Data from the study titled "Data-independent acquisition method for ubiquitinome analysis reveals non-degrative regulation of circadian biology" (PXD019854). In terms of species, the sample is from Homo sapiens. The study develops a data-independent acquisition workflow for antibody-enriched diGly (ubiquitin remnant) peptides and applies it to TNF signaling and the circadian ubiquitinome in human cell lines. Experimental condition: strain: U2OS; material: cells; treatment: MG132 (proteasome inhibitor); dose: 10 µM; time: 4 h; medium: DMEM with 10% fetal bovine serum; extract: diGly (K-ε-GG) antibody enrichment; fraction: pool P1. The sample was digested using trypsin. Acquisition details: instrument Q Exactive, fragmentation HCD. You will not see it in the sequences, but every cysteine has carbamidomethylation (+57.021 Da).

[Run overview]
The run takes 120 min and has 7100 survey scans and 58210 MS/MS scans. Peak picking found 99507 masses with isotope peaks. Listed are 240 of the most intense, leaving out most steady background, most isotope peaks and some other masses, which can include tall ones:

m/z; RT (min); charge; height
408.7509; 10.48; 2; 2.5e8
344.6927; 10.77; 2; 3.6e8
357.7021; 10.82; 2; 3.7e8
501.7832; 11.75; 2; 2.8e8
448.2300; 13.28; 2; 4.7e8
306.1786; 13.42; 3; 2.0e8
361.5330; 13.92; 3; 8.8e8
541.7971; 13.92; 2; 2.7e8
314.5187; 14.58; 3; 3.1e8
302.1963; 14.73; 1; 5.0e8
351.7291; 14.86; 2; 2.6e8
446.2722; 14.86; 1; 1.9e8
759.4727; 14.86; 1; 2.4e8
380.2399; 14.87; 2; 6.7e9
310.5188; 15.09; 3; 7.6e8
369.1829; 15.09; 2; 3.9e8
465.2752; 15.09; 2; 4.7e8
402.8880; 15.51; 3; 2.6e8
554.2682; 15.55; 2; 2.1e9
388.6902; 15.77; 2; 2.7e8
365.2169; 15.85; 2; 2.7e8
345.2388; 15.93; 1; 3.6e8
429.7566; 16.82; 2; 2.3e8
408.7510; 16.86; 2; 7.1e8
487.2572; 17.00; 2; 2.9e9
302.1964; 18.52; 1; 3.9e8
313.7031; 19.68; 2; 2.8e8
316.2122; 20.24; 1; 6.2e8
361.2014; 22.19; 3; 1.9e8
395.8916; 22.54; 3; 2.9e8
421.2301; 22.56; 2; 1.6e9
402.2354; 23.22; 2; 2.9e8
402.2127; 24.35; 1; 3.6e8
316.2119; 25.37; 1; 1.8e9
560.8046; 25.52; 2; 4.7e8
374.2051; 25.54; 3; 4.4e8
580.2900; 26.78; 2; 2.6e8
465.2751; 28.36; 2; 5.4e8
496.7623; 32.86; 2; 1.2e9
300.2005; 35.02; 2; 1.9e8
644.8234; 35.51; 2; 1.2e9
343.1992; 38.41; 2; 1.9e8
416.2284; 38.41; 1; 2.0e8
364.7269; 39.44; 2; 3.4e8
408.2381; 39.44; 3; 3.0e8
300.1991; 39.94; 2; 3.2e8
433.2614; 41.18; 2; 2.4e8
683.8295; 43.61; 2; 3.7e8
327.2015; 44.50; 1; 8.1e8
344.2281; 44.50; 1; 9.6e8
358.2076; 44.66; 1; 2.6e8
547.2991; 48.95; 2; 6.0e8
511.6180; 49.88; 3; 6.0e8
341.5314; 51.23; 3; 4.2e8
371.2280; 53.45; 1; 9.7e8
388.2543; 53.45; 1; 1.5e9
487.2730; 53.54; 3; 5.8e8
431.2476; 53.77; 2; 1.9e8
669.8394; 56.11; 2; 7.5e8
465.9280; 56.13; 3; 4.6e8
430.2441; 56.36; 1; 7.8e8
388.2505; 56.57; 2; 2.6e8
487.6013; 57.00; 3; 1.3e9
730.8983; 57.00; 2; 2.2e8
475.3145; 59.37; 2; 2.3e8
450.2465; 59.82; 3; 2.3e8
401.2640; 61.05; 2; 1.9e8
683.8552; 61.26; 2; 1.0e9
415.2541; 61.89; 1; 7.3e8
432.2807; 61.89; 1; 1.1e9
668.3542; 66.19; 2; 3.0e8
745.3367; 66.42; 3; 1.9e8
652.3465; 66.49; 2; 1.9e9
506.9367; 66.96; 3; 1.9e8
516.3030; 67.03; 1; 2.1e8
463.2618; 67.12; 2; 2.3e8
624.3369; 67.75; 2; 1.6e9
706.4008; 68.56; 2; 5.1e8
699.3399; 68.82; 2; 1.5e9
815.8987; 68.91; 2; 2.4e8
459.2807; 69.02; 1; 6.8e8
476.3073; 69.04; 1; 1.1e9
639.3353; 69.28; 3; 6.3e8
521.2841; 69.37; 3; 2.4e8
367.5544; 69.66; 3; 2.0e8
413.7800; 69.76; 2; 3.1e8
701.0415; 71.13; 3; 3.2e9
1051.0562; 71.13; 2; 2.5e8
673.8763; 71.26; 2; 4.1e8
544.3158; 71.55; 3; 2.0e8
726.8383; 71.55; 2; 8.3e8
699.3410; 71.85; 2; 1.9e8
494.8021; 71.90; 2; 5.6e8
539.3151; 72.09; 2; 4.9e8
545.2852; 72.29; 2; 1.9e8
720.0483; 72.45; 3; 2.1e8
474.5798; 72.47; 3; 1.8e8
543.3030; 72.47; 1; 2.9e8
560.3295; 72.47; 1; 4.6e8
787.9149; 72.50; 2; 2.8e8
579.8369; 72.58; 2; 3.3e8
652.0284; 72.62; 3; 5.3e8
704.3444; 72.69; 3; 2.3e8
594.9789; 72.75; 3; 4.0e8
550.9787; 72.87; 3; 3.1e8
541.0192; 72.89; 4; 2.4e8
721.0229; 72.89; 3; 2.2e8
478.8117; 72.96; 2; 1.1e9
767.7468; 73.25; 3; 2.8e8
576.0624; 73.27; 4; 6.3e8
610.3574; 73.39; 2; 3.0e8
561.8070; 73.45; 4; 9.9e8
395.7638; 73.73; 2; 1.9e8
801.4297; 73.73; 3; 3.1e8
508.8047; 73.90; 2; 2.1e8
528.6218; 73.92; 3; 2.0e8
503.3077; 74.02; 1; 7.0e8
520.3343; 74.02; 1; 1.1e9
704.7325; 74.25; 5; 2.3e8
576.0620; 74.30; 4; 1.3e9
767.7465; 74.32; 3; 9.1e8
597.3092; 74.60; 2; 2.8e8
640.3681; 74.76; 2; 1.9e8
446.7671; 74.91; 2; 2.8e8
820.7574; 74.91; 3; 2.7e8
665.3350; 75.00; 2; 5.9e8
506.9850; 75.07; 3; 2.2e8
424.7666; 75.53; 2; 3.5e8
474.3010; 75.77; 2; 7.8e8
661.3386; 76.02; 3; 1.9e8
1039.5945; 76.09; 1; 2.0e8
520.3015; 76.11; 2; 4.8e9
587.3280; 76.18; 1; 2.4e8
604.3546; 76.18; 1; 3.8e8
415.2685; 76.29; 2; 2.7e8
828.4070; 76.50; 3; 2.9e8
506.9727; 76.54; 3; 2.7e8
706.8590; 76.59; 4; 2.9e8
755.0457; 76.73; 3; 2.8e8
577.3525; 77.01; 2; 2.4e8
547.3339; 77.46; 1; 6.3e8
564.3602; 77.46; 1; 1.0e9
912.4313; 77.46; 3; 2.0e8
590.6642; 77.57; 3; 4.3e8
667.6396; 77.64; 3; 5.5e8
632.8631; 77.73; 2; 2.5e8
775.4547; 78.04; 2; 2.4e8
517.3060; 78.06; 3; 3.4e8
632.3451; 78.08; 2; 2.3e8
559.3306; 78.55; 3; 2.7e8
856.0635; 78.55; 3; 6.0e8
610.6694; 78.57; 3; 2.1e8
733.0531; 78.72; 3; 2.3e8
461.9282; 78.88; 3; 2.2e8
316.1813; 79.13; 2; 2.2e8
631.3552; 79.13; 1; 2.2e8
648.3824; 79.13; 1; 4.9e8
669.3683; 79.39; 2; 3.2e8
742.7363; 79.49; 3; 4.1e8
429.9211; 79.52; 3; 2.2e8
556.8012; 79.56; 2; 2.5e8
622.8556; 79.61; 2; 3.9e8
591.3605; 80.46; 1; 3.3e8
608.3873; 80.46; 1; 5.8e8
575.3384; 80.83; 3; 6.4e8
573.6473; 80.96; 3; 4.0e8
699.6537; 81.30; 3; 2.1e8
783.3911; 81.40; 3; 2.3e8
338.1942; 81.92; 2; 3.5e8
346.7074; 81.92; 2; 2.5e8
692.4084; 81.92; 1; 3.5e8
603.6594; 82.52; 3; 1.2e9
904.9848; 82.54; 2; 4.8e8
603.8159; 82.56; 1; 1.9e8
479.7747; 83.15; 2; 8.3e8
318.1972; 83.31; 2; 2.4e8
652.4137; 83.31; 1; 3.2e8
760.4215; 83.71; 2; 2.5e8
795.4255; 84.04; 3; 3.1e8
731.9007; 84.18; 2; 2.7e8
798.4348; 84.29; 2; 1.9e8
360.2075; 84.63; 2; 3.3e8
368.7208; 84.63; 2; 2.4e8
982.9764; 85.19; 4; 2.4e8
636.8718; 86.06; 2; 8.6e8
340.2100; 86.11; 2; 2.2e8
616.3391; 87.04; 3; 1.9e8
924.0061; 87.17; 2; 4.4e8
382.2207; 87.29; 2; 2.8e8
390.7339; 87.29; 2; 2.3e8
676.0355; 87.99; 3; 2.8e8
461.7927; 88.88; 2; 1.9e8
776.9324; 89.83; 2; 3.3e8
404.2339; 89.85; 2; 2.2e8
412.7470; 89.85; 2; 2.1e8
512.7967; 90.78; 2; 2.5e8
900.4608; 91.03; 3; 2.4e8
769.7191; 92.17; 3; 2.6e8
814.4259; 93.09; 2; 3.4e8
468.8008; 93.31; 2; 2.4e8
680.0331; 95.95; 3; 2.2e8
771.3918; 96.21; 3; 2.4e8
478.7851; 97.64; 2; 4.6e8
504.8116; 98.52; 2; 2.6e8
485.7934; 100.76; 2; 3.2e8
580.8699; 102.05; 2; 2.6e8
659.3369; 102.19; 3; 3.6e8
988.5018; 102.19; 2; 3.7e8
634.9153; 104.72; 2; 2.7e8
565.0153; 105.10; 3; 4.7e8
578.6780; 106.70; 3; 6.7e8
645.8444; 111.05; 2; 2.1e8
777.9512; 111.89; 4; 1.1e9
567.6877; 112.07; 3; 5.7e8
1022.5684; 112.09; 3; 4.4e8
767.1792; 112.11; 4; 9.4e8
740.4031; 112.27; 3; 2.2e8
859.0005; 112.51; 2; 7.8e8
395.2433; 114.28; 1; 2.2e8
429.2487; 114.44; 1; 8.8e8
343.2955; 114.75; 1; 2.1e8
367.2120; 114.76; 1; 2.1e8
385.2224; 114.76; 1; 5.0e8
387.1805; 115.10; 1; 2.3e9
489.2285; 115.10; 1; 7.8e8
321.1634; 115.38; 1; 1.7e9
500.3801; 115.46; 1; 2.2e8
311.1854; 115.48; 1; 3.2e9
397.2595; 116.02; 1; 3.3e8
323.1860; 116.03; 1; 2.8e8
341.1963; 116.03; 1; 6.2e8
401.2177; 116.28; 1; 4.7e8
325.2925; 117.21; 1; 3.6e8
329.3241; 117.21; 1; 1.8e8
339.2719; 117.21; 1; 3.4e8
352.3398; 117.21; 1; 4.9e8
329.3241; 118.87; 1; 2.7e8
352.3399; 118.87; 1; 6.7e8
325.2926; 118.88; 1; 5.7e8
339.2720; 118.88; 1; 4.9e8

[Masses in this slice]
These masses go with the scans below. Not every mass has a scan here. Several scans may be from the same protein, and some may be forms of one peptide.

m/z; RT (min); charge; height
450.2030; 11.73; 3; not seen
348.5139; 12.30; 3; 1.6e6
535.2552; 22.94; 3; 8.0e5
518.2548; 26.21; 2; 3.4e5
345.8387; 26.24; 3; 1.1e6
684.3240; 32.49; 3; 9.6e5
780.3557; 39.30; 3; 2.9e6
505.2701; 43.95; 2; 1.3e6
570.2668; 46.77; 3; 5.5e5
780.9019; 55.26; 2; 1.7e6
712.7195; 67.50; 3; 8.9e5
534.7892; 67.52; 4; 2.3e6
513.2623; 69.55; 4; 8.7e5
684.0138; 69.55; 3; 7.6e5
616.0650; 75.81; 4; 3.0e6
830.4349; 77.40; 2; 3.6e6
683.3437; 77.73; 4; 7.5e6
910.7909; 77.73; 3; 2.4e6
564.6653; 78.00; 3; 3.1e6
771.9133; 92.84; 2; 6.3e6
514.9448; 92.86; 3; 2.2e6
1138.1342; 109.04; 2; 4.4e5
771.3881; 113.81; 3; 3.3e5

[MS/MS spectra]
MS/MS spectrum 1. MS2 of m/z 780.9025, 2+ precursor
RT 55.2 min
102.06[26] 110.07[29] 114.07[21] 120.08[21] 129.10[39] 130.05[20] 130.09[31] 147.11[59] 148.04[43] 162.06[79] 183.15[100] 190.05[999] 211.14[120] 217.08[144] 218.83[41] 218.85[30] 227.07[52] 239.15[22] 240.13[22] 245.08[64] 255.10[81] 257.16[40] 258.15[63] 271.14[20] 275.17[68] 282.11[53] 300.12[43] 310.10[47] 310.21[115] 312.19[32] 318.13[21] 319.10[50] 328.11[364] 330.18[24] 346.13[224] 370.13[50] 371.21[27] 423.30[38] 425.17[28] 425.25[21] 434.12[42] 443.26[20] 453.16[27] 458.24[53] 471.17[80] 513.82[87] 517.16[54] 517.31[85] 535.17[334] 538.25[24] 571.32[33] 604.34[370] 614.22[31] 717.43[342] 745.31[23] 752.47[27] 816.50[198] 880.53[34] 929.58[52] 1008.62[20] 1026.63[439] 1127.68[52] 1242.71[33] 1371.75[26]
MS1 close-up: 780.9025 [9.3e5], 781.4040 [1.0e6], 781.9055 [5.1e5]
What each peak is:
mz,ion
147.11,y1 +K
275.17,y2 +Q
517.31,y3 +K(+114.04)
604.34,y4 +S
717.43,y5 +I
816.50,y6 +V
929.58,y7 +L
1026.63,y8 +P
513.82,y8++
1127.68,y9 +T
1242.71,y10 +D
1371.75,y11 +E
190.05,b1 +(+42.01)-M(+15.99)
319.10,b2 +E
434.12,b3 +D
535.17,b4 +T
745.31,b6 +PL
129.10,y1-H2O
130.09,y1-NH3
257.16,y2-H2O
258.15,y2-NH3
1008.62,y8-H2O
255.10,b2-CH4SO
370.13,b3-CH4SO
471.17,b4-CH4SO
517.16,b4-H2O
614.22,b5-H2O
162.06,a1
183.15,int. PL-CO
211.14,int. PL
217.08,int. DT
227.07,int. ED-H2O
245.08,int. ED
310.21,int. PLV
312.19,int. TPL
328.11,int. EDT-H2O
330.18,int. SK(+114.04)
346.13,int. EDT
371.21,int. K(+114.04)Q
423.30,int. PLVI
425.25,int. ISK(+114.04)-H2O
443.26,int. ISK(+114.04)
458.24,int. SK(+114.04)Q
571.32,int. ISK(+114.04)Q
752.47,int. PLVISK(+114.04)
102.06,imm E
Proposed peptide: (+42.01)-M(+15.99)EDTPLVISK(+114.04)QK (prob. 0.99)

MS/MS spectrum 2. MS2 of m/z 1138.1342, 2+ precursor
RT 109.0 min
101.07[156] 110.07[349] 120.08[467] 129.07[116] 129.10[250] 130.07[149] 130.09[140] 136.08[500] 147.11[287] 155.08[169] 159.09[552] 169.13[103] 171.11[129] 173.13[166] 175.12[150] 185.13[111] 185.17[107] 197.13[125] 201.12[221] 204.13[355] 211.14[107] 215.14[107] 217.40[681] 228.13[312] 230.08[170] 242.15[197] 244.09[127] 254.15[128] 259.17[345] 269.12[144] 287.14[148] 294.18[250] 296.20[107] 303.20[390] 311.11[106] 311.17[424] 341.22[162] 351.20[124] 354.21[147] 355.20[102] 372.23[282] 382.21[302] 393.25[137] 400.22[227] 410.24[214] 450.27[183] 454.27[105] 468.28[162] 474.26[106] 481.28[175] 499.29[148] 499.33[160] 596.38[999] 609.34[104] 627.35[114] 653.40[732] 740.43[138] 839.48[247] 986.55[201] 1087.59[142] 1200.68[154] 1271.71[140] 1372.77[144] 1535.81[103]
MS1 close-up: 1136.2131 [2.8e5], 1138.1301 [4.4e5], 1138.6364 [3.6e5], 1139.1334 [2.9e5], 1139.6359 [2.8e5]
What each peak is:
mz,ion
147.11,y1 +K
204.13,y2 +G
303.20,y3 +V
499.33,y5 +PV
596.38,y6 +P
653.40,y7 +G
839.48,y8 +W
986.55,y9 +F
1087.59,y10 +T
1200.68,y11 +L
1271.71,y12 +A
1372.77,y13 +T
1535.81,y14 +Y
129.07,b2 +AG
287.14,b4 +AS
400.22,b5 +L
499.29,b6 +V
627.35,b7 +Q
740.43,b8 +L
129.10,y1-H2O
130.09,y1-NH3
269.12,b4-H2O
382.21,b5-H2O
481.28,b6-H2O
609.34,b7-H2O
101.07,a2
372.23,a5
155.08,int. GP
169.13,int. PV-CO
173.13,int. SL-CO
185.13,int. AL
197.13,int. PV
201.12,int. SL
215.14,int. LT
228.13,int. VQ
242.15,int. QL
294.18,int. PPV
296.20,int. PVV
341.22,int. LVQ
351.20,int. GPPV
393.25,int. PPVV
450.27,int. PPVVG
120.08,imm F
136.08,imm Y
159.09,imm W
Proposed peptide: AGASLVQLYTALTFWGPPVVGK (prob. 0.99)

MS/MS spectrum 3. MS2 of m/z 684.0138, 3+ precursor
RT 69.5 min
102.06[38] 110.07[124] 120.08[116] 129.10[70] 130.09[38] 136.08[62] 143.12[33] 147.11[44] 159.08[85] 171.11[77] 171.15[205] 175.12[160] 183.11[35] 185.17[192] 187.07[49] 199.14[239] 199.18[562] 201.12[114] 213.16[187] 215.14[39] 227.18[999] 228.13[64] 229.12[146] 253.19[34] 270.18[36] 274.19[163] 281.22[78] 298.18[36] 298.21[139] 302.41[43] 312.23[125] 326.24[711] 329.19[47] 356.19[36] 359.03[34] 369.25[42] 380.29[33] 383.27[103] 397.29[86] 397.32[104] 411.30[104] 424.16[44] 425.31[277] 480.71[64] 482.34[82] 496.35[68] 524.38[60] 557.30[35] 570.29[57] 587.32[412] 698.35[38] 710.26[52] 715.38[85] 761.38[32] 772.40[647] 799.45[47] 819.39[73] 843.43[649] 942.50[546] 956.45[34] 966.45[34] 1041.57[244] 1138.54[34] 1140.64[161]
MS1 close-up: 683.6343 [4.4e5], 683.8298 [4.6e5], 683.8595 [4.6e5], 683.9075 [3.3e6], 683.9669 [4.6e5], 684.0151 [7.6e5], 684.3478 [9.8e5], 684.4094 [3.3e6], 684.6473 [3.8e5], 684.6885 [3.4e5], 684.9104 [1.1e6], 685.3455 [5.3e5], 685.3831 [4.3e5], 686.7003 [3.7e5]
What each peak is:
mz,ion
147.11,y1 +K
710.26,y5
424.16,y6++ +H
480.71,y7++ +I
213.16,b2 +VL
326.24,b3 +L
129.10,y1-H2O
130.09,y1-NH3
185.17,a2
102.06,imm E
110.07,imm H
Proposed peptide: VLLTGLHAVADIHCENCK (prob. 0.90)
Likely co-fragmented peptide: LIVVVAGQPSEVR/2 at m/z 683.91, with y1 175.12, b2 227.18, y2 274.19, b4 425.31, b5 524.38, y5 587.32, y6 715.38, y7 772.40, y8 843.43, y9 942.50, y10 1041.57, y11 1140.64

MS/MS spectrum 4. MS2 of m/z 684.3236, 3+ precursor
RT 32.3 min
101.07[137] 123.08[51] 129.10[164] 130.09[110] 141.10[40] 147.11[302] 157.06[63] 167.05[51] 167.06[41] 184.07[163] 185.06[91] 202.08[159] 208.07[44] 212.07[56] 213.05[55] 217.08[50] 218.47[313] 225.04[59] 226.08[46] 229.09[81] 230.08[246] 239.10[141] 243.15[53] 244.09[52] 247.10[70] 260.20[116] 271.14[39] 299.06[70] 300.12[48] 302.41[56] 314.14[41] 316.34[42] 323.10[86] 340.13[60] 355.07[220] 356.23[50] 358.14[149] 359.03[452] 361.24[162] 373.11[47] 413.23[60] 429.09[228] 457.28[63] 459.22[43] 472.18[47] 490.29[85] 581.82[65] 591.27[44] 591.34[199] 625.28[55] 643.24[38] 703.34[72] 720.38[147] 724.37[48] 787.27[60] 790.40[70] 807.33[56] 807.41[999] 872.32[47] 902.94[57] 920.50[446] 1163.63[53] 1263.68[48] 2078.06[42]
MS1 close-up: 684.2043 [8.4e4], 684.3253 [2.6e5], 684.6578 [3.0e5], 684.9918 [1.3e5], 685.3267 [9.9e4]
What each peak is:
mz,ion
147.11,y1 +K
260.20,y2 +L
361.24,y3 +T
490.29,y4 +E
591.34,y5 +T
720.38,y6 +E
807.41,y7 +S
920.50,y8 +I
581.82,y9++ +K(+114.04)
1263.68,y10 +T
790.40,y13++ +NSD
230.08,b2 +ND
358.14,b3 +Q
472.18,b4 +N
129.10,y1-H2O
130.09,y1-NH3
724.37,y12-H2O++
902.94,y15-NH3++
212.07,b2-H2O
213.05,b2-NH3
340.13,b3-H2O
202.08,a2
217.08,int. DT
229.09,int. NN
244.09,int. DQ
356.23,int. K(+114.04)I
457.28,int. TK(+114.04)I
459.22,int. DTK(+114.04)
101.07,imm Q
Proposed peptide: NDQNNSDTK(+114.04)ISETETLK (prob. 0.99)

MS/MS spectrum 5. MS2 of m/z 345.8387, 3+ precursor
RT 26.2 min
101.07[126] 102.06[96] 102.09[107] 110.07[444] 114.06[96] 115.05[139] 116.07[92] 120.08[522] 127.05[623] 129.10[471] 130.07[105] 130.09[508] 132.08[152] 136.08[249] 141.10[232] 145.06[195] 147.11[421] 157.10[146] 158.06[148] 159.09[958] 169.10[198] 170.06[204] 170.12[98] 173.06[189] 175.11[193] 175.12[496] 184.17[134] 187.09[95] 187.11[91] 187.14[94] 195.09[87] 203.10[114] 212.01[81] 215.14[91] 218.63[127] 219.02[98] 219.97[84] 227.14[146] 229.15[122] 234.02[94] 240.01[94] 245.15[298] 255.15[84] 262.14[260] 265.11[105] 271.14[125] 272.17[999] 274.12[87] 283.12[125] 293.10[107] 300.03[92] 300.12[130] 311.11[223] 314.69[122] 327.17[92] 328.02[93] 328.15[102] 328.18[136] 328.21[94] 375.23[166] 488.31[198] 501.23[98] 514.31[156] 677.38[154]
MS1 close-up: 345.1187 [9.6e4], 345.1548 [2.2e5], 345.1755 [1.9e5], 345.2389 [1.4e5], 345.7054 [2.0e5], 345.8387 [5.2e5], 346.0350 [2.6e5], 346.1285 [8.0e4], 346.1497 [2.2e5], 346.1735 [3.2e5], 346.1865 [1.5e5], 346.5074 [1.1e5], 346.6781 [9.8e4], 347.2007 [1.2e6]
What each peak is:
mz,ion
175.12,y1 +R
272.17,y2 +P
514.31,y3 +K(+114.04)
677.38,y4 +Y
173.06,b2 +GD
255.15,y2-NH3
145.06,a2
136.08,imm Y
159.09,imm W
Proposed peptide: GDWYK(+114.04)PR (prob. 0.99)

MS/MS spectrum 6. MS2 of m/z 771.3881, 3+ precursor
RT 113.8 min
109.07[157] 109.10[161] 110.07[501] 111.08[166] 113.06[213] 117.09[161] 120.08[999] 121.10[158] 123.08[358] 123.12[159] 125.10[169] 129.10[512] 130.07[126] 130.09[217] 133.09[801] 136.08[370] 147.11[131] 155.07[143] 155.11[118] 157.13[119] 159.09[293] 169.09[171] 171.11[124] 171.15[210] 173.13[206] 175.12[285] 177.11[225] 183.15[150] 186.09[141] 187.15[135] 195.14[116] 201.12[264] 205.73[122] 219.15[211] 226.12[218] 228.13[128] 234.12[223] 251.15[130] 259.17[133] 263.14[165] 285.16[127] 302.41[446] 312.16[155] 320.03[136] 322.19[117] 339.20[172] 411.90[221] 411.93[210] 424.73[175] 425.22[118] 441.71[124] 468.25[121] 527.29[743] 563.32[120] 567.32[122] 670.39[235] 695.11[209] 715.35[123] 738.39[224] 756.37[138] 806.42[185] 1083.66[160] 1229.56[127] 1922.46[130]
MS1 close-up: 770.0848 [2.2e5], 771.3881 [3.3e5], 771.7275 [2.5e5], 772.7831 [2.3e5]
What each peak is: nothing assigned
Proposed peptide: not identified

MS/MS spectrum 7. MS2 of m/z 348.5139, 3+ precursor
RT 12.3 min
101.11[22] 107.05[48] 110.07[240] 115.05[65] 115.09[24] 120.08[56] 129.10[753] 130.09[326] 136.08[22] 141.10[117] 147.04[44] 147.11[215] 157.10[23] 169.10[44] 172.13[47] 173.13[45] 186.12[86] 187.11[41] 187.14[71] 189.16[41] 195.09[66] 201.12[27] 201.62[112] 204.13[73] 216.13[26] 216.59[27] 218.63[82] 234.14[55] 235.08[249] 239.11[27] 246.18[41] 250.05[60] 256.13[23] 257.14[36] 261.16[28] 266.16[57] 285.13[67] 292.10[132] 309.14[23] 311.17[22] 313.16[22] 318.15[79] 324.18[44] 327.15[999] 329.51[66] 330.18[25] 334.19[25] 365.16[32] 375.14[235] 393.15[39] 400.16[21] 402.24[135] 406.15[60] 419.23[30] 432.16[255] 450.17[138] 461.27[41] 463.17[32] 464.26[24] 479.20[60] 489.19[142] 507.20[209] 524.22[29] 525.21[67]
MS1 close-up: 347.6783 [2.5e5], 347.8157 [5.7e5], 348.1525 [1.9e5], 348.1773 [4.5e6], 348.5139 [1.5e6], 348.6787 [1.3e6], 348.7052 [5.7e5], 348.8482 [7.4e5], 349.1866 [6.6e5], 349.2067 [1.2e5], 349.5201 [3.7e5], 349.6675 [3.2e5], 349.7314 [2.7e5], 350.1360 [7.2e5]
What each peak is:
mz,ion
147.11,y1 +K
234.14,y2 +S
402.24,y4 +PA
201.62,y4++
129.10,y1-H2O
130.09,y1-NH3
216.13,y2-H2O
330.18,a2
101.11,imm K
110.07,imm H
120.08,imm F
Proposed peptide: K(+114.04)DFHPASK (prob. 0.90)

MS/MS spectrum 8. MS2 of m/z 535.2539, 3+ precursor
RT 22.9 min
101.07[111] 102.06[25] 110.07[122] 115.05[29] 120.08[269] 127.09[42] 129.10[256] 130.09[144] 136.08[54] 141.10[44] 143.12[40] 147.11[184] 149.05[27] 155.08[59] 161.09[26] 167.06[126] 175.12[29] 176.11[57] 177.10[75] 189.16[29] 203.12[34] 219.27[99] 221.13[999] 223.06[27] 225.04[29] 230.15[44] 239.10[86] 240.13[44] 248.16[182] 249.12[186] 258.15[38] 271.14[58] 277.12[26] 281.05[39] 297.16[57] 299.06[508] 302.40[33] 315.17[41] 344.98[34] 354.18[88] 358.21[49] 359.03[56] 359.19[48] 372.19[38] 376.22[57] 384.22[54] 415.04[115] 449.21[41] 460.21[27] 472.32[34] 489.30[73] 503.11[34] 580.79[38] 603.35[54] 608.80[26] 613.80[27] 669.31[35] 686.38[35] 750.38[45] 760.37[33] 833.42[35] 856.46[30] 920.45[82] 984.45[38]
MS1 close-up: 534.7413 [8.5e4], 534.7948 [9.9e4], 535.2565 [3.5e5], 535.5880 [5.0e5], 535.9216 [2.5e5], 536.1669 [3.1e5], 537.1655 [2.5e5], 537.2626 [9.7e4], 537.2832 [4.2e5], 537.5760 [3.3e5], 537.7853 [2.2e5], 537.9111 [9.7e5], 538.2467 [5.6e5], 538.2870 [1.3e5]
What each peak is:
mz,ion
147.11,y1 +K
248.16,y2 +T
376.22,y3 +Q
489.30,y4 +L
603.35,y5 +N
750.38,y6 +M(+15.99)
449.21,y7++ +M(+15.99)
984.45,y8 +S
613.80,y9++ +K(+114.04)
249.12,b2 +TF
129.10,y1-H2O
130.09,y1-NH3
230.15,y2-H2O
358.21,y3-H2O
359.19,y3-NH3
686.38,y6-CH4SO
833.42,y7-CH4SO
920.45,y8-CH4SO
669.31,y10-H2O++
221.13,a2
277.12,int. FE
354.18,int. EK(+114.04)-H2O
372.19,int. EK(+114.04)
101.07,imm Q
102.06,imm E
120.08,imm F
Proposed peptide: TFEK(+114.04)SM(+15.99)M(+15.99)NLQTK (prob. 0.99)

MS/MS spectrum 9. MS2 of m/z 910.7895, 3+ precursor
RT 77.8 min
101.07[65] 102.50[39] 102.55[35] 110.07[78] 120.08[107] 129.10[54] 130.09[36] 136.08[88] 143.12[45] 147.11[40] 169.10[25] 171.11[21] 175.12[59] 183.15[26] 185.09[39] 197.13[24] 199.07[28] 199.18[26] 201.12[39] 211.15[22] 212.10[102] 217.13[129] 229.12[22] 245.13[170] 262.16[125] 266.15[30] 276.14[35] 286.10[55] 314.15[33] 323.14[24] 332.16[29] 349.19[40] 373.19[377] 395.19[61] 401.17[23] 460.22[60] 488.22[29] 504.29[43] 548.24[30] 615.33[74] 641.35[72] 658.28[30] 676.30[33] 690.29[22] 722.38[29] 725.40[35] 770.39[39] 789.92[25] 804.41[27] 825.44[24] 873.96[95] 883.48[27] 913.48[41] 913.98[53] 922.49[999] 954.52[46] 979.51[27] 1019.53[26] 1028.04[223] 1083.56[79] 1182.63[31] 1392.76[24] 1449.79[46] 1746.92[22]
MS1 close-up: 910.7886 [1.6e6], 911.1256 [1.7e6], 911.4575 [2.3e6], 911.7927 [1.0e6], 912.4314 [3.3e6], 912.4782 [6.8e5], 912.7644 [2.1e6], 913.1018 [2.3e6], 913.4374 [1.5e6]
What each peak is:
mz,ion
175.12,y1 +R
504.29,y3 +SK(+114.04)
641.35,y4 +H
770.39,y5 +E
883.48,y6 +L
954.52,y7 +A
1083.56,y8 +E
1182.63,y9 +V
1392.76,y11 +PI
1449.79,y12 +G
725.40,y12++
789.92,y13++ +E
825.44,y14++ +A
1746.92,y15 +P
873.96,y15++
922.49,y16++ +P
979.51,y17++ +N
1028.04,y18++ +P
401.17,b4
548.24,b5 +F
676.30,b6 +Q
913.48,y16-H2O++
913.98,y16-NH3++
1019.53,y18-NH3++
199.07,b2-H2O
286.10,b3-H2O
658.28,b6-H2O
169.10,int. PA
183.15,int. PI-CO
185.09,int. SP
201.12,int. VE-CO
211.15,int. PI
212.10,int. PN
217.13,int. PF-CO
229.12,int. VE
245.13,int. PF
266.15,int. PPA
276.14,int. FQ
314.15,int. SPF-H2O
332.16,int. SPF
373.19,int. PFQ
395.19,int. PPAE
460.22,int. SPFQ
101.07,imm Q
110.07,imm H
120.08,imm F
Proposed peptide: DTSPFQPNPPAEGPIVEALEHSK(+114.04)R (prob. 0.99)

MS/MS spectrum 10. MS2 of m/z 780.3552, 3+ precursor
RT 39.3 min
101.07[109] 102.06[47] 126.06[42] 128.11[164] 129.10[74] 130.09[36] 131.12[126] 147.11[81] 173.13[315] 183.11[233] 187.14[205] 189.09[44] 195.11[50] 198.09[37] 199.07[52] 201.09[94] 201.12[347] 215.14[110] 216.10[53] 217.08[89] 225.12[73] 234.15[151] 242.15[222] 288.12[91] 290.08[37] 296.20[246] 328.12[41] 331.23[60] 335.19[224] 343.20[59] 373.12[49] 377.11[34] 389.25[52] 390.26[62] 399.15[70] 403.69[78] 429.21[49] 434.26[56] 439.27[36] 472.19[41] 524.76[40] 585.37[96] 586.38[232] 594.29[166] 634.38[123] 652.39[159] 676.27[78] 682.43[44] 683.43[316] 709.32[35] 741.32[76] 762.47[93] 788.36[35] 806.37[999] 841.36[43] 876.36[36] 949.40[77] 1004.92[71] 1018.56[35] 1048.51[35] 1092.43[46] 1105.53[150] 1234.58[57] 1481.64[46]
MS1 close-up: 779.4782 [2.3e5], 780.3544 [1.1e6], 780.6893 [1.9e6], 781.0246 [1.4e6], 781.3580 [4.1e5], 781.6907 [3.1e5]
What each peak is:
mz,ion
147.11,y1 +K
234.15,y2 +S
335.19,y3 +T
434.26,y4 +V
594.29,y5 +C
709.32,y6 +D
806.37,y7 +P
403.69,y7++
1048.51,y8 +K(+114.04)
524.76,y8++
1105.53,y9 +G
1234.58,y10 +E
1481.64,y12 +SC
741.32,y12++
841.36,y14++ +AE
949.40,y16++ +SE
201.12,b2 +VT
129.10,y1-H2O
130.09,y1-NH3
788.36,y7-H2O
1004.92,y17-NH3++
183.11,b2-H2O
296.20,b3-H2O
173.13,a2
187.14,int. TL-CO
189.09,int. TS
198.09,int. QS-H2O
199.07,int. SE-H2O
201.09,int. EA
215.14,int. TL
216.10,int. QS
217.08,int. SE
242.15,int. LQ
288.12,int. SEA
290.08,int. CE
343.20,int. TLQ
373.12,int. PDC
377.11,int. ESC
429.21,int. EGK(+114.04)
472.19,int. PDCV
101.07,imm Q
102.06,imm E
Proposed peptide: VTLQSEAESCEGK(+114.04)PDCVTSK (prob. 0.99)

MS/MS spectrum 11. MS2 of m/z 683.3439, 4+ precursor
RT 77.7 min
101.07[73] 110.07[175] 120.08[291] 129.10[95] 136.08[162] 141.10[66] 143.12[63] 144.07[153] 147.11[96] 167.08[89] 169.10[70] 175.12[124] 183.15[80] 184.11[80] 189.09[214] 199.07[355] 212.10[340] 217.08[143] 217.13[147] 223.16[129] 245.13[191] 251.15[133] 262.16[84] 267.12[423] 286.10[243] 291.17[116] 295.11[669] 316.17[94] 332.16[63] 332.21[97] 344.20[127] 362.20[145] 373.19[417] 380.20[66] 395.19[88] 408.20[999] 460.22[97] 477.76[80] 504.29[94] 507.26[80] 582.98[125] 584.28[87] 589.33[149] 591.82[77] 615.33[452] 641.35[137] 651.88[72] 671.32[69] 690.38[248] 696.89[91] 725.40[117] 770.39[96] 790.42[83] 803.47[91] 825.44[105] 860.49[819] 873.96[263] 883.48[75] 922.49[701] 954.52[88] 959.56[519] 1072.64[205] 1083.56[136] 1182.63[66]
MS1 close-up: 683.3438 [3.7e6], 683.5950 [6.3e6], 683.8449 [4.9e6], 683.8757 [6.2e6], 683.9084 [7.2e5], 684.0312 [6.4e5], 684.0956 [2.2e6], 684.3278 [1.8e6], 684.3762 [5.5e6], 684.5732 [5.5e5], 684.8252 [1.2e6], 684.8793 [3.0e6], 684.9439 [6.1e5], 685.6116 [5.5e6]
The same neutral mass as scan 9, at another charge and at about the same time. Recurring here: scan 9's y6, y7, y8, y9, y12++, y14++, y15++ and y16++.
What each peak is:
mz,ion
175.12,y1 +R
504.29,y3 +SK(+114.04)
641.35,y4 +H
770.39,y5 +E
883.48,y6 +L
954.52,y7 +A
477.76,y7++
1083.56,y8 +E
1182.63,y9 +V
591.82,y9++
696.89,y11++ +PI
725.40,y12++ +G
825.44,y14++ +AE
873.96,y15++ +P
582.98,y15+++
922.49,y16++ +P
615.33,y16+++
217.08,b2 +DT
199.07,b2-H2O
286.10,b3-H2O
189.09,a2
332.16,int. SPF
373.19,int. PFQ
395.19,int. PPAE
460.22,int. SPFQ
584.28,int. PFQPN
101.07,imm Q
110.07,imm H
120.08,imm F
Proposed peptide: DTSPFQPNPPAEGPIVEALEHSK(+114.04)R (prob. 0.99)
Likely co-fragmented peptide: M(+15.99)FLVGLTGGIASGK/2 at m/z 683.88, with y1 147.11, y3 291.17, b2 295.11, y4 362.20, b3 408.20, b4 507.26, y7 589.33, y8 690.38, y9 803.47, y10 860.49, y11 959.56, y12 1072.64

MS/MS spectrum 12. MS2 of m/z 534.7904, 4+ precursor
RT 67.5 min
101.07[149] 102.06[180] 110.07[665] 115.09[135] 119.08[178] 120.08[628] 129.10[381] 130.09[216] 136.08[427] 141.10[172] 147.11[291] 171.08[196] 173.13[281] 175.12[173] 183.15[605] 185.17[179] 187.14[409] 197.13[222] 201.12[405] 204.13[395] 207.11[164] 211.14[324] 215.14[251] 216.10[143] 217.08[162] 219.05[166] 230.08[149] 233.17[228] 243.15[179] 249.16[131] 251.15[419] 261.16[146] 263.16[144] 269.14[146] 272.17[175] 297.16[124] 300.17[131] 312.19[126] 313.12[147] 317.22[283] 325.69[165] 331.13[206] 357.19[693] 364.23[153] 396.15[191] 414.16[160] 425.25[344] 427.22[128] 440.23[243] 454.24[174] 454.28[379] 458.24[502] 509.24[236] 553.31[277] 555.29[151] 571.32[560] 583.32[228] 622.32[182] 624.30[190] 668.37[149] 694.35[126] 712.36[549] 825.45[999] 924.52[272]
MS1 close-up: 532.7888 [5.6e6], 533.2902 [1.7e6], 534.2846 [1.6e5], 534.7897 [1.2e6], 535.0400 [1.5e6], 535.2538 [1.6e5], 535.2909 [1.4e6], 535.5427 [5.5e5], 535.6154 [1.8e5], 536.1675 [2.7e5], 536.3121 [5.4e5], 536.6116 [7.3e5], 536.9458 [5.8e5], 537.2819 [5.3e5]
What each peak is:
mz,ion
147.11,y1 +K
204.13,y2 +G
317.22,y3 +L
454.28,y4 +H
583.32,y5 +E
712.36,y6 +E
825.45,y7 +I
924.52,y8 +V
357.19,b2 +NK(+114.04)
458.24,b3 +T
571.32,b4 +I
668.37,b5 +P
129.10,y1-H2O
130.09,y1-NH3
694.35,y6-H2O
440.23,b3-H2O
553.31,b4-H2O
325.69,b5-H2O++
173.13,int. TV-CO
183.15,int. IP-CO
187.14,int. TI-CO
197.13,int. TI-H2O
201.12,int. TV
211.14,int. IP
215.14,int. TI
216.10,int. NT
217.08,int. TD
230.08,int. DN
251.15,int. HL
312.19,int. TIP
313.12,int. TDN-H2O
331.13,int. TDN
396.15,int. EEH
427.22,int. PLTD
509.24,int. IEEH
102.06,imm E
110.07,imm H
Proposed peptide: NK(+114.04)TIPLTDNTVIEEHLGK (prob. 0.99)

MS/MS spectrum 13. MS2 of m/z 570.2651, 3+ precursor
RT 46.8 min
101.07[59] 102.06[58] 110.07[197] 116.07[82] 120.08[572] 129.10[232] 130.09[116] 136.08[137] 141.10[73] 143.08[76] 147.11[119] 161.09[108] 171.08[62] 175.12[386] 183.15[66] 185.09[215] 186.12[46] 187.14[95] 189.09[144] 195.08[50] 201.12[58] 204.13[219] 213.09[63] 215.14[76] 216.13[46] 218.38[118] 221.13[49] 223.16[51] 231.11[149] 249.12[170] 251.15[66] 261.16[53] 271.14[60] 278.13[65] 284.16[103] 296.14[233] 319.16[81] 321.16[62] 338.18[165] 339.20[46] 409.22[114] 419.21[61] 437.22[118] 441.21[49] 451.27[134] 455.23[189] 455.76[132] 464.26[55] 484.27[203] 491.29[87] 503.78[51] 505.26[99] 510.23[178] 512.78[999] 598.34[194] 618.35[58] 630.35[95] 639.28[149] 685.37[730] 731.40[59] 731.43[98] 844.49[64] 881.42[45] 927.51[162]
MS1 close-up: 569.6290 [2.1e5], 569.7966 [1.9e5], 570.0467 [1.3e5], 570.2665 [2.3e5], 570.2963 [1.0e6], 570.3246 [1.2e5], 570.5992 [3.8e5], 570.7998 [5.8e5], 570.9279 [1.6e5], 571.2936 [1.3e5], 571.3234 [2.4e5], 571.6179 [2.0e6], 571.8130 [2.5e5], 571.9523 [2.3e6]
What each peak is:
mz,ion
175.12,y1 +R
510.23,y4 +GYD
639.28,y5 +E
881.42,y6 +K(+114.04)
441.21,y6++
102.06,a1
249.12,a2
120.08,imm F
136.08,imm Y
Proposed peptide: EFFTTTTK(+114.04)EGYDR (prob. 0.85); else other (prob. 0.15)

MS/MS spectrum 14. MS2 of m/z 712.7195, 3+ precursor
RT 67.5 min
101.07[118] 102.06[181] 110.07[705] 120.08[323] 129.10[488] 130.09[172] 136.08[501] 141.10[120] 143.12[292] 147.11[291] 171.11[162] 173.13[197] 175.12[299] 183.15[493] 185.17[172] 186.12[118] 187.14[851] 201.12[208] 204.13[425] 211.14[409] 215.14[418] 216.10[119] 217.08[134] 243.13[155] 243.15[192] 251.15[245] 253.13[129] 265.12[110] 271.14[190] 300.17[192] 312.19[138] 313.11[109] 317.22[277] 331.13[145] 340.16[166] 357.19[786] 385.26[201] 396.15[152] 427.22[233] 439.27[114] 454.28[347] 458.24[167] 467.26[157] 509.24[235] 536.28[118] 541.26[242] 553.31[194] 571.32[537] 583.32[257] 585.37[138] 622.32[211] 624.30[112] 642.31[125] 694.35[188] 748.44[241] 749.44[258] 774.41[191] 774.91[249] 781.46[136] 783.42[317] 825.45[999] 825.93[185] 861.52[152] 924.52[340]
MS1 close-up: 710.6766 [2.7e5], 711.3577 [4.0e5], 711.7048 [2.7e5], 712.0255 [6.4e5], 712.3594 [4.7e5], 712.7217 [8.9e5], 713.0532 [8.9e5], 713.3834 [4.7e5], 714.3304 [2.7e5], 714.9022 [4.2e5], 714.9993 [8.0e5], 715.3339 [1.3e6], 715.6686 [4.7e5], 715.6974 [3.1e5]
Same neutral mass as scan 12, in a different charge state and at about the same time. Shared peaks include scan 12's b4, y1, y2, y3, y4, y5, y7 and y8.
What each peak is:
mz,ion
147.11,y1 +K
204.13,y2 +G
317.22,y3 +L
454.28,y4 +H
583.32,y5 +E
825.45,y7 +IE
924.52,y8 +V
783.42,y14++
357.19,b2 +NK(+114.04)
458.24,b3 +T
571.32,b4 +I
781.46,b6 +PL
129.10,y1-H2O
130.09,y1-NH3
186.12,y2-H2O
694.35,y6-H2O
774.41,y14-H2O++
340.16,b2-NH3
553.31,b4-H2O
143.12,int. LG-CO
171.11,int. LG
173.13,int. TV-CO
183.15,int. IP-CO
187.14,int. TI-CO
201.12,int. TV
211.14,int. IP
215.14,int. TI
216.10,int. NT
217.08,int. TD
243.13,int. IE
251.15,int. HL
312.19,int. TIP
313.11,int. TDN-H2O
331.13,int. TDN
396.15,int. EEH
427.22,int. PLTD
509.24,int. IEEH
541.26,int. PLTDN
642.31,int. PLTDNT
102.06,imm E
110.07,imm H
774.91,y14-H2O++ M+1
Proposed peptide: NK(+114.04)TIPLTDNTVIEEHLGK (prob. 0.90)

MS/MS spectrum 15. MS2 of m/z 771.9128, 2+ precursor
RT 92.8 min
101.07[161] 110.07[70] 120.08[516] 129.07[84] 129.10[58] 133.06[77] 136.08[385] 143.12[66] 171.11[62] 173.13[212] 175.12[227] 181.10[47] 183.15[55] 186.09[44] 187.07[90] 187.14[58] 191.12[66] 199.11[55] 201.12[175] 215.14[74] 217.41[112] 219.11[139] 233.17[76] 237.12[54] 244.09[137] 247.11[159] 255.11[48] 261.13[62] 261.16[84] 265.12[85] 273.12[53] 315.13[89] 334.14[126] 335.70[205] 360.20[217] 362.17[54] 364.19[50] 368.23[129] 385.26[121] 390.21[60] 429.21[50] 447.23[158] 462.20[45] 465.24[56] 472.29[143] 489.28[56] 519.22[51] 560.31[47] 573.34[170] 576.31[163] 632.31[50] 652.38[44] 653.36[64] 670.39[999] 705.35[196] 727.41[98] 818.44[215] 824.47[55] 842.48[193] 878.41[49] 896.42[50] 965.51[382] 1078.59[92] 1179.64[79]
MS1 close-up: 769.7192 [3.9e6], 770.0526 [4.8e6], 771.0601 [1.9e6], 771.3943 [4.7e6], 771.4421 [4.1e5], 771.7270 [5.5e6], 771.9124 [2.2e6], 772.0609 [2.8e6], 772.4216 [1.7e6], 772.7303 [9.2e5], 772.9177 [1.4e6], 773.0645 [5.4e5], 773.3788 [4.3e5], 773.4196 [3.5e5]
What each peak is:
mz,ion
175.12,y1 +R
390.21,y3 +QS
489.28,y4 +V
576.31,y5 +S
705.35,y6 +E
818.44,y7 +L
965.51,y8 +F
1078.59,y9 +L
1179.64,y10 +T
201.12,b2 +SL
364.19,b3 +Y
465.24,b4 +T
447.23,b4-H2O
560.31,b5-H2O
173.13,a2
101.07,imm Q
120.08,imm F
136.08,imm Y
Proposed peptide: SLYTLFLESVQSR (prob. 0.99)
Likely co-fragmented peptide: GAGSYTIM(+15.99)VLFADQATPTSPIR/3 at m/z 771.39, with b2 129.07, b3 186.09, b4 273.12, y3 385.26, y4 472.29, y5 573.34, y6 670.39, y8 842.48, b9 896.42

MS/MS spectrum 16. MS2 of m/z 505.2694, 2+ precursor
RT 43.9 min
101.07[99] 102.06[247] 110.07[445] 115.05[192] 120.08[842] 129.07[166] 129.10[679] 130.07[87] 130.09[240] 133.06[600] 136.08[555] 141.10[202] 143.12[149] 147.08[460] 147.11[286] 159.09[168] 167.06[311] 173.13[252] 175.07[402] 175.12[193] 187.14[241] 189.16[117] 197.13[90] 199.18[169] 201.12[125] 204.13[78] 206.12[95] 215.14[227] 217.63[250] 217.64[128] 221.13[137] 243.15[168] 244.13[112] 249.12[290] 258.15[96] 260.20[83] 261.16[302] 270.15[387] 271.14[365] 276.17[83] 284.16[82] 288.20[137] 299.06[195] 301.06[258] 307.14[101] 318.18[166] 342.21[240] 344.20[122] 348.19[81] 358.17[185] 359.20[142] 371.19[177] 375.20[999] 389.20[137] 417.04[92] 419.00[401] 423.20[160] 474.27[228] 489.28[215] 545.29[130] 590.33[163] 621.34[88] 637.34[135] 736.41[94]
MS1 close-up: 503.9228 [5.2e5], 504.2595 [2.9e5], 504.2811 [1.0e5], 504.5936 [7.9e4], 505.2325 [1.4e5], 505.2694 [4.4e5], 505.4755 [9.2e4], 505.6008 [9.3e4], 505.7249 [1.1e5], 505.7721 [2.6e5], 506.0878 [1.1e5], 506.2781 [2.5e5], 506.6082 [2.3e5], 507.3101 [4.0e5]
What each peak is:
mz,ion
133.06,y1 +N
375.20,y2 +K(+114.04)
474.27,y3 +V
621.34,y4 +F
175.07,b2 +SS
389.20,b4 +LT
115.05,y1-H2O
358.17,y2-NH3
270.15,b3-H2O
371.19,b4-H2O
147.08,a2
348.19,int. TFV
489.28,int. FVK(+114.04)
590.33,int. TFVK(+114.04)
120.08,imm F
Proposed peptide: SSLTFVK(+114.04)N (prob. 0.99)

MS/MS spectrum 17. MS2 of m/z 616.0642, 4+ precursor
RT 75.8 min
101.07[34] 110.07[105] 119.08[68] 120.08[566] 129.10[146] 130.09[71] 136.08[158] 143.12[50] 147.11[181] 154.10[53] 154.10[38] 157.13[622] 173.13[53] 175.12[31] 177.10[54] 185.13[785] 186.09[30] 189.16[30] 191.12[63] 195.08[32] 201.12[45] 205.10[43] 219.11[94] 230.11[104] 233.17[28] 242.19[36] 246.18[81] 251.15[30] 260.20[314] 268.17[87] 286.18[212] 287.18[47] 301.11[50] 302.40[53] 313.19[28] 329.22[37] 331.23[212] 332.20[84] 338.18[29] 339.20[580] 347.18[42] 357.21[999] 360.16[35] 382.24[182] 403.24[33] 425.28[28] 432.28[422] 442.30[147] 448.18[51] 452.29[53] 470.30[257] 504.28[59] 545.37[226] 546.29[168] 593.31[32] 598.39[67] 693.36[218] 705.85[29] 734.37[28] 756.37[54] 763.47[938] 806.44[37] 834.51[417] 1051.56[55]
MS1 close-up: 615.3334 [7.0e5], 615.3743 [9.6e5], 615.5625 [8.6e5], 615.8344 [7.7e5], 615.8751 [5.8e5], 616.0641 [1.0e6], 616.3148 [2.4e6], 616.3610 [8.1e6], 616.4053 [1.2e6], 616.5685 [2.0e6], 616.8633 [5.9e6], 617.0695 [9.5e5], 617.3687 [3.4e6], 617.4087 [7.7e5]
What each peak is:
mz,ion
147.11,y1 +K
246.18,y2 +V
546.29,y5 +GQD
693.36,y6 +F
347.18,y6++
806.44,y7 +L
230.11,b2 +TQ
1051.56,b8
705.85,b11++ +PFD
734.37,b12++ +G
129.10,y1-H2O
130.09,y1-NH3
101.07,imm Q
110.07,imm H
120.08,imm F
Proposed peptide: TQEK(+114.04)ISHLPFDGTSLFGQDVK (prob. 0.90)

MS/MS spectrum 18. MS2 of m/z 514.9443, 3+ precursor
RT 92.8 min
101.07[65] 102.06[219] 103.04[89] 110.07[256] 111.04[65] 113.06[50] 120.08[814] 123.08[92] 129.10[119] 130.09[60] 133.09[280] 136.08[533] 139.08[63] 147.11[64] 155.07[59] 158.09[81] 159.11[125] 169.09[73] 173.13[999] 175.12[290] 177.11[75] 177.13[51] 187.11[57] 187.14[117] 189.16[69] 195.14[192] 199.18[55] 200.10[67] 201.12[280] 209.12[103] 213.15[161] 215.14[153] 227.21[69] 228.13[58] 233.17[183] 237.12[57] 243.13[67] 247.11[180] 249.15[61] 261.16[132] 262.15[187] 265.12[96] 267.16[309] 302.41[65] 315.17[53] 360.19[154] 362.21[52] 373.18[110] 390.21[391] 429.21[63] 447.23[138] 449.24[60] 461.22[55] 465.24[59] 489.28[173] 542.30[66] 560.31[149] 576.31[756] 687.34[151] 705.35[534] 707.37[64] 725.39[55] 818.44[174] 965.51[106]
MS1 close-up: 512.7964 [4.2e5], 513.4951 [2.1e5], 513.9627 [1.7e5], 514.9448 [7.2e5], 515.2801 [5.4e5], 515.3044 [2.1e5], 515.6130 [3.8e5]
The same neutral mass as scan 15, in a different charge state and at about the same time. Shared peaks include scan 15's b4, y1, y3, y4, y5, y6, y7 and y8.
What each peak is:
mz,ion
175.12,y1 +R
262.15,y2 +S
390.21,y3 +Q
489.28,y4 +V
576.31,y5 +S
705.35,y6 +E
818.44,y7 +L
965.51,y8 +F
201.12,b2 +SL
465.24,b4 +YT
725.39,b6 +LF
158.09,y1-NH3
373.18,y3-NH3
687.34,y6-H2O
447.23,b4-H2O
560.31,b5-H2O
707.37,b6-H2O
173.13,a2
159.11,int. SV-CO
187.11,int. SV
187.14,int. TL-CO
215.14,int. TL
228.13,int. VQ
233.17,int. LF-CO
237.12,int. YT-CO
243.13,int. LE
247.11,int. YT-H2O
261.16,int. LF
265.12,int. YT
315.17,int. SVQ
362.21,int. TLF
101.07,imm Q
102.06,imm E
120.08,imm F
136.08,imm Y
Proposed peptide: SLYTLFLESVQSR (prob. 0.99)

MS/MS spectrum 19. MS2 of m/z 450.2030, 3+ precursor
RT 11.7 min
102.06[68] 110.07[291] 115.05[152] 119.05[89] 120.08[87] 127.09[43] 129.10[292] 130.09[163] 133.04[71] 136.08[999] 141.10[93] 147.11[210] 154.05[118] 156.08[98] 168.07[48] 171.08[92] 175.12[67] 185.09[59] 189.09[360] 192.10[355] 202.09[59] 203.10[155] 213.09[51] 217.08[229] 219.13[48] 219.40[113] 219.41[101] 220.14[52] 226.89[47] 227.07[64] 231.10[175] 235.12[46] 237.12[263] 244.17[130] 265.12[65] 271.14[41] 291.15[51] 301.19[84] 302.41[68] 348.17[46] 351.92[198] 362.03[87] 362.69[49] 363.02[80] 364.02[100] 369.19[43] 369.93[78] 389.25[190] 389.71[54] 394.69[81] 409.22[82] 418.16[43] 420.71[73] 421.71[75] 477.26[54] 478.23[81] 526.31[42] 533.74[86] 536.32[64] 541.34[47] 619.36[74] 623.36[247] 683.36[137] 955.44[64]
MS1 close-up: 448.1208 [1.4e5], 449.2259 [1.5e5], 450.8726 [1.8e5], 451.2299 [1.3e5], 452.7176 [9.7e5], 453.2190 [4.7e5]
What each peak is:
mz,ion
147.11,y1 +K
389.25,y2 +K(+114.04)
526.31,y3 +H
623.36,y4 +P
420.71,y6++ +GC
955.44,y7 +D
478.23,y7++
265.12,b2 +YT
129.10,y1-H2O
130.09,y1-NH3
533.74,y8-H2O++
237.12,a2
477.26,int. PHK(+114.04)
102.06,imm E
110.07,imm H
133.04,imm C(cam)
136.08,imm Y
Proposed peptide: YTEDGCPHK(+114.04)K (prob. 0.99)

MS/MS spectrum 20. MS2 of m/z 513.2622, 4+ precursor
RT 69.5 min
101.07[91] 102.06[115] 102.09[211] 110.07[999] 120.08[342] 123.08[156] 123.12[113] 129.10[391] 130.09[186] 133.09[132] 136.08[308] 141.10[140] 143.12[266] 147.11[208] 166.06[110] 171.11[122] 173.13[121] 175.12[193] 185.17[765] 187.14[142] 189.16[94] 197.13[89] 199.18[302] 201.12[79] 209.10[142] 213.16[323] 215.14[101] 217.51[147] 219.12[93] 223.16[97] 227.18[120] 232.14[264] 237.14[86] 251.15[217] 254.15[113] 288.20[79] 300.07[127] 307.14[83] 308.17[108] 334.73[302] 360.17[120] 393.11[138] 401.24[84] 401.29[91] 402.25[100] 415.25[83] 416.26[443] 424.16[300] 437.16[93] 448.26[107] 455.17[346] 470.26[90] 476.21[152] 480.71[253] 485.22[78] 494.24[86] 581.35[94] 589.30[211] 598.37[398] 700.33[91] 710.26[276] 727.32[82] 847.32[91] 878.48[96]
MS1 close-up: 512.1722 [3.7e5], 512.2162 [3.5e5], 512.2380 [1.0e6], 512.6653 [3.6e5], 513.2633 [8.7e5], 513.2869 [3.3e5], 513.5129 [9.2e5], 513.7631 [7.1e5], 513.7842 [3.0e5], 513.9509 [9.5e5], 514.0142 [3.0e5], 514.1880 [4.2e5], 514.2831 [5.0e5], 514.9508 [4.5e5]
The same neutral mass as scan 3, at another charge and at about the same time. Recurring here: that scan's b2, y1, y5, y6++ and y7++.
What each peak is:
mz,ion
147.11,y1 +K
307.14,y2 +C
710.26,y5 +CEN
847.32,y6 +H
424.16,y6++
480.71,y7++ +I
727.32,y12++
485.22,y12+++
213.16,b2 +VL
129.10,y1-H2O
130.09,y1-NH3
185.17,a2
308.17,int. GLH
102.06,imm E
110.07,imm H
Proposed peptide: VLLTGLHAVADIHCENCK (prob. 0.90)

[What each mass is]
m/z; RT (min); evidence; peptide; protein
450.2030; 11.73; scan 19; YTEDGCPHK(+114.04)K; DCAF10
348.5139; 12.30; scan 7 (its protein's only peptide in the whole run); K(+114.04)DFHPASK; CIR1 (rests on one peptide)
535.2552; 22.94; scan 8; TFEK(+114.04)SM(+15.99)M(+15.99)NLQTK; TOP1
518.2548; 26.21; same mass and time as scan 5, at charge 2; GDWYK(+114.04)PR; ZNF451
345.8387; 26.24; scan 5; GDWYK(+114.04)PR; ZNF451
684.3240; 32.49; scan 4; NDQNNSDTK(+114.04)ISETETLK; ZNF451
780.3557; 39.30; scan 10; VTLQSEAESCEGK(+114.04)PDCVTSK; ZNF451
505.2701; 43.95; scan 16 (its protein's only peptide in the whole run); SSLTFVK(+114.04)N; ECT2 (rests on one peptide)
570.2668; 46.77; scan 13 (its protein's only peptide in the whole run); EFFTTTTK(+114.04)EGYDR; CCDC90B (rests on one peptide)
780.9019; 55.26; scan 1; (+42.01)-M(+15.99)EDTPLVISK(+114.04)QK; PSMG3
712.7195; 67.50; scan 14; NK(+114.04)TIPLTDNTVIEEHLGK; RPL7L1
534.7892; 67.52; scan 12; NK(+114.04)TIPLTDNTVIEEHLGK; RPL7L1
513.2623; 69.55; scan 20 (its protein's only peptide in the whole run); VLLTGLHAVADIHCENCK; YPEL3 (rests on one peptide)
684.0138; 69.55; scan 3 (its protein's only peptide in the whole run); VLLTGLHAVADIHCENCK; YPEL3 (rests on one peptide)
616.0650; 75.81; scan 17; TQEK(+114.04)ISHLPFDGTSLFGQDVK; ZNF451
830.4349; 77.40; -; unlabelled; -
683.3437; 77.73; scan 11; DTSPFQPNPPAEGPIVEALEHSK(+114.04)R; ZNF451
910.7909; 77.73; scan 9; DTSPFQPNPPAEGPIVEALEHSK(+114.04)R; ZNF451
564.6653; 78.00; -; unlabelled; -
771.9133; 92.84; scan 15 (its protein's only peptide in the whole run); SLYTLFLESVQSR; TUBGCP5 (rests on one peptide)
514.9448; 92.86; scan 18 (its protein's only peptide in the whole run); SLYTLFLESVQSR; TUBGCP5 (rests on one peptide)
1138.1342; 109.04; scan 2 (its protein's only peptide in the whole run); AGASLVQLYTALTFWGPPVVGK; DHODH (rests on one peptide)
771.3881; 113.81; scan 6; unlabelled; -

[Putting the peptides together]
- Scans 4, 5, 9, 10, 11 and 17: 5 peptides of Isoform 3 of E3 SUMO-protein ligase ZNF451 (ZNF451, Q9Y4E5-4). These scans cover residues 122-138, 274-293, 334-357, 470-490 and 533-539 of its 559 residues.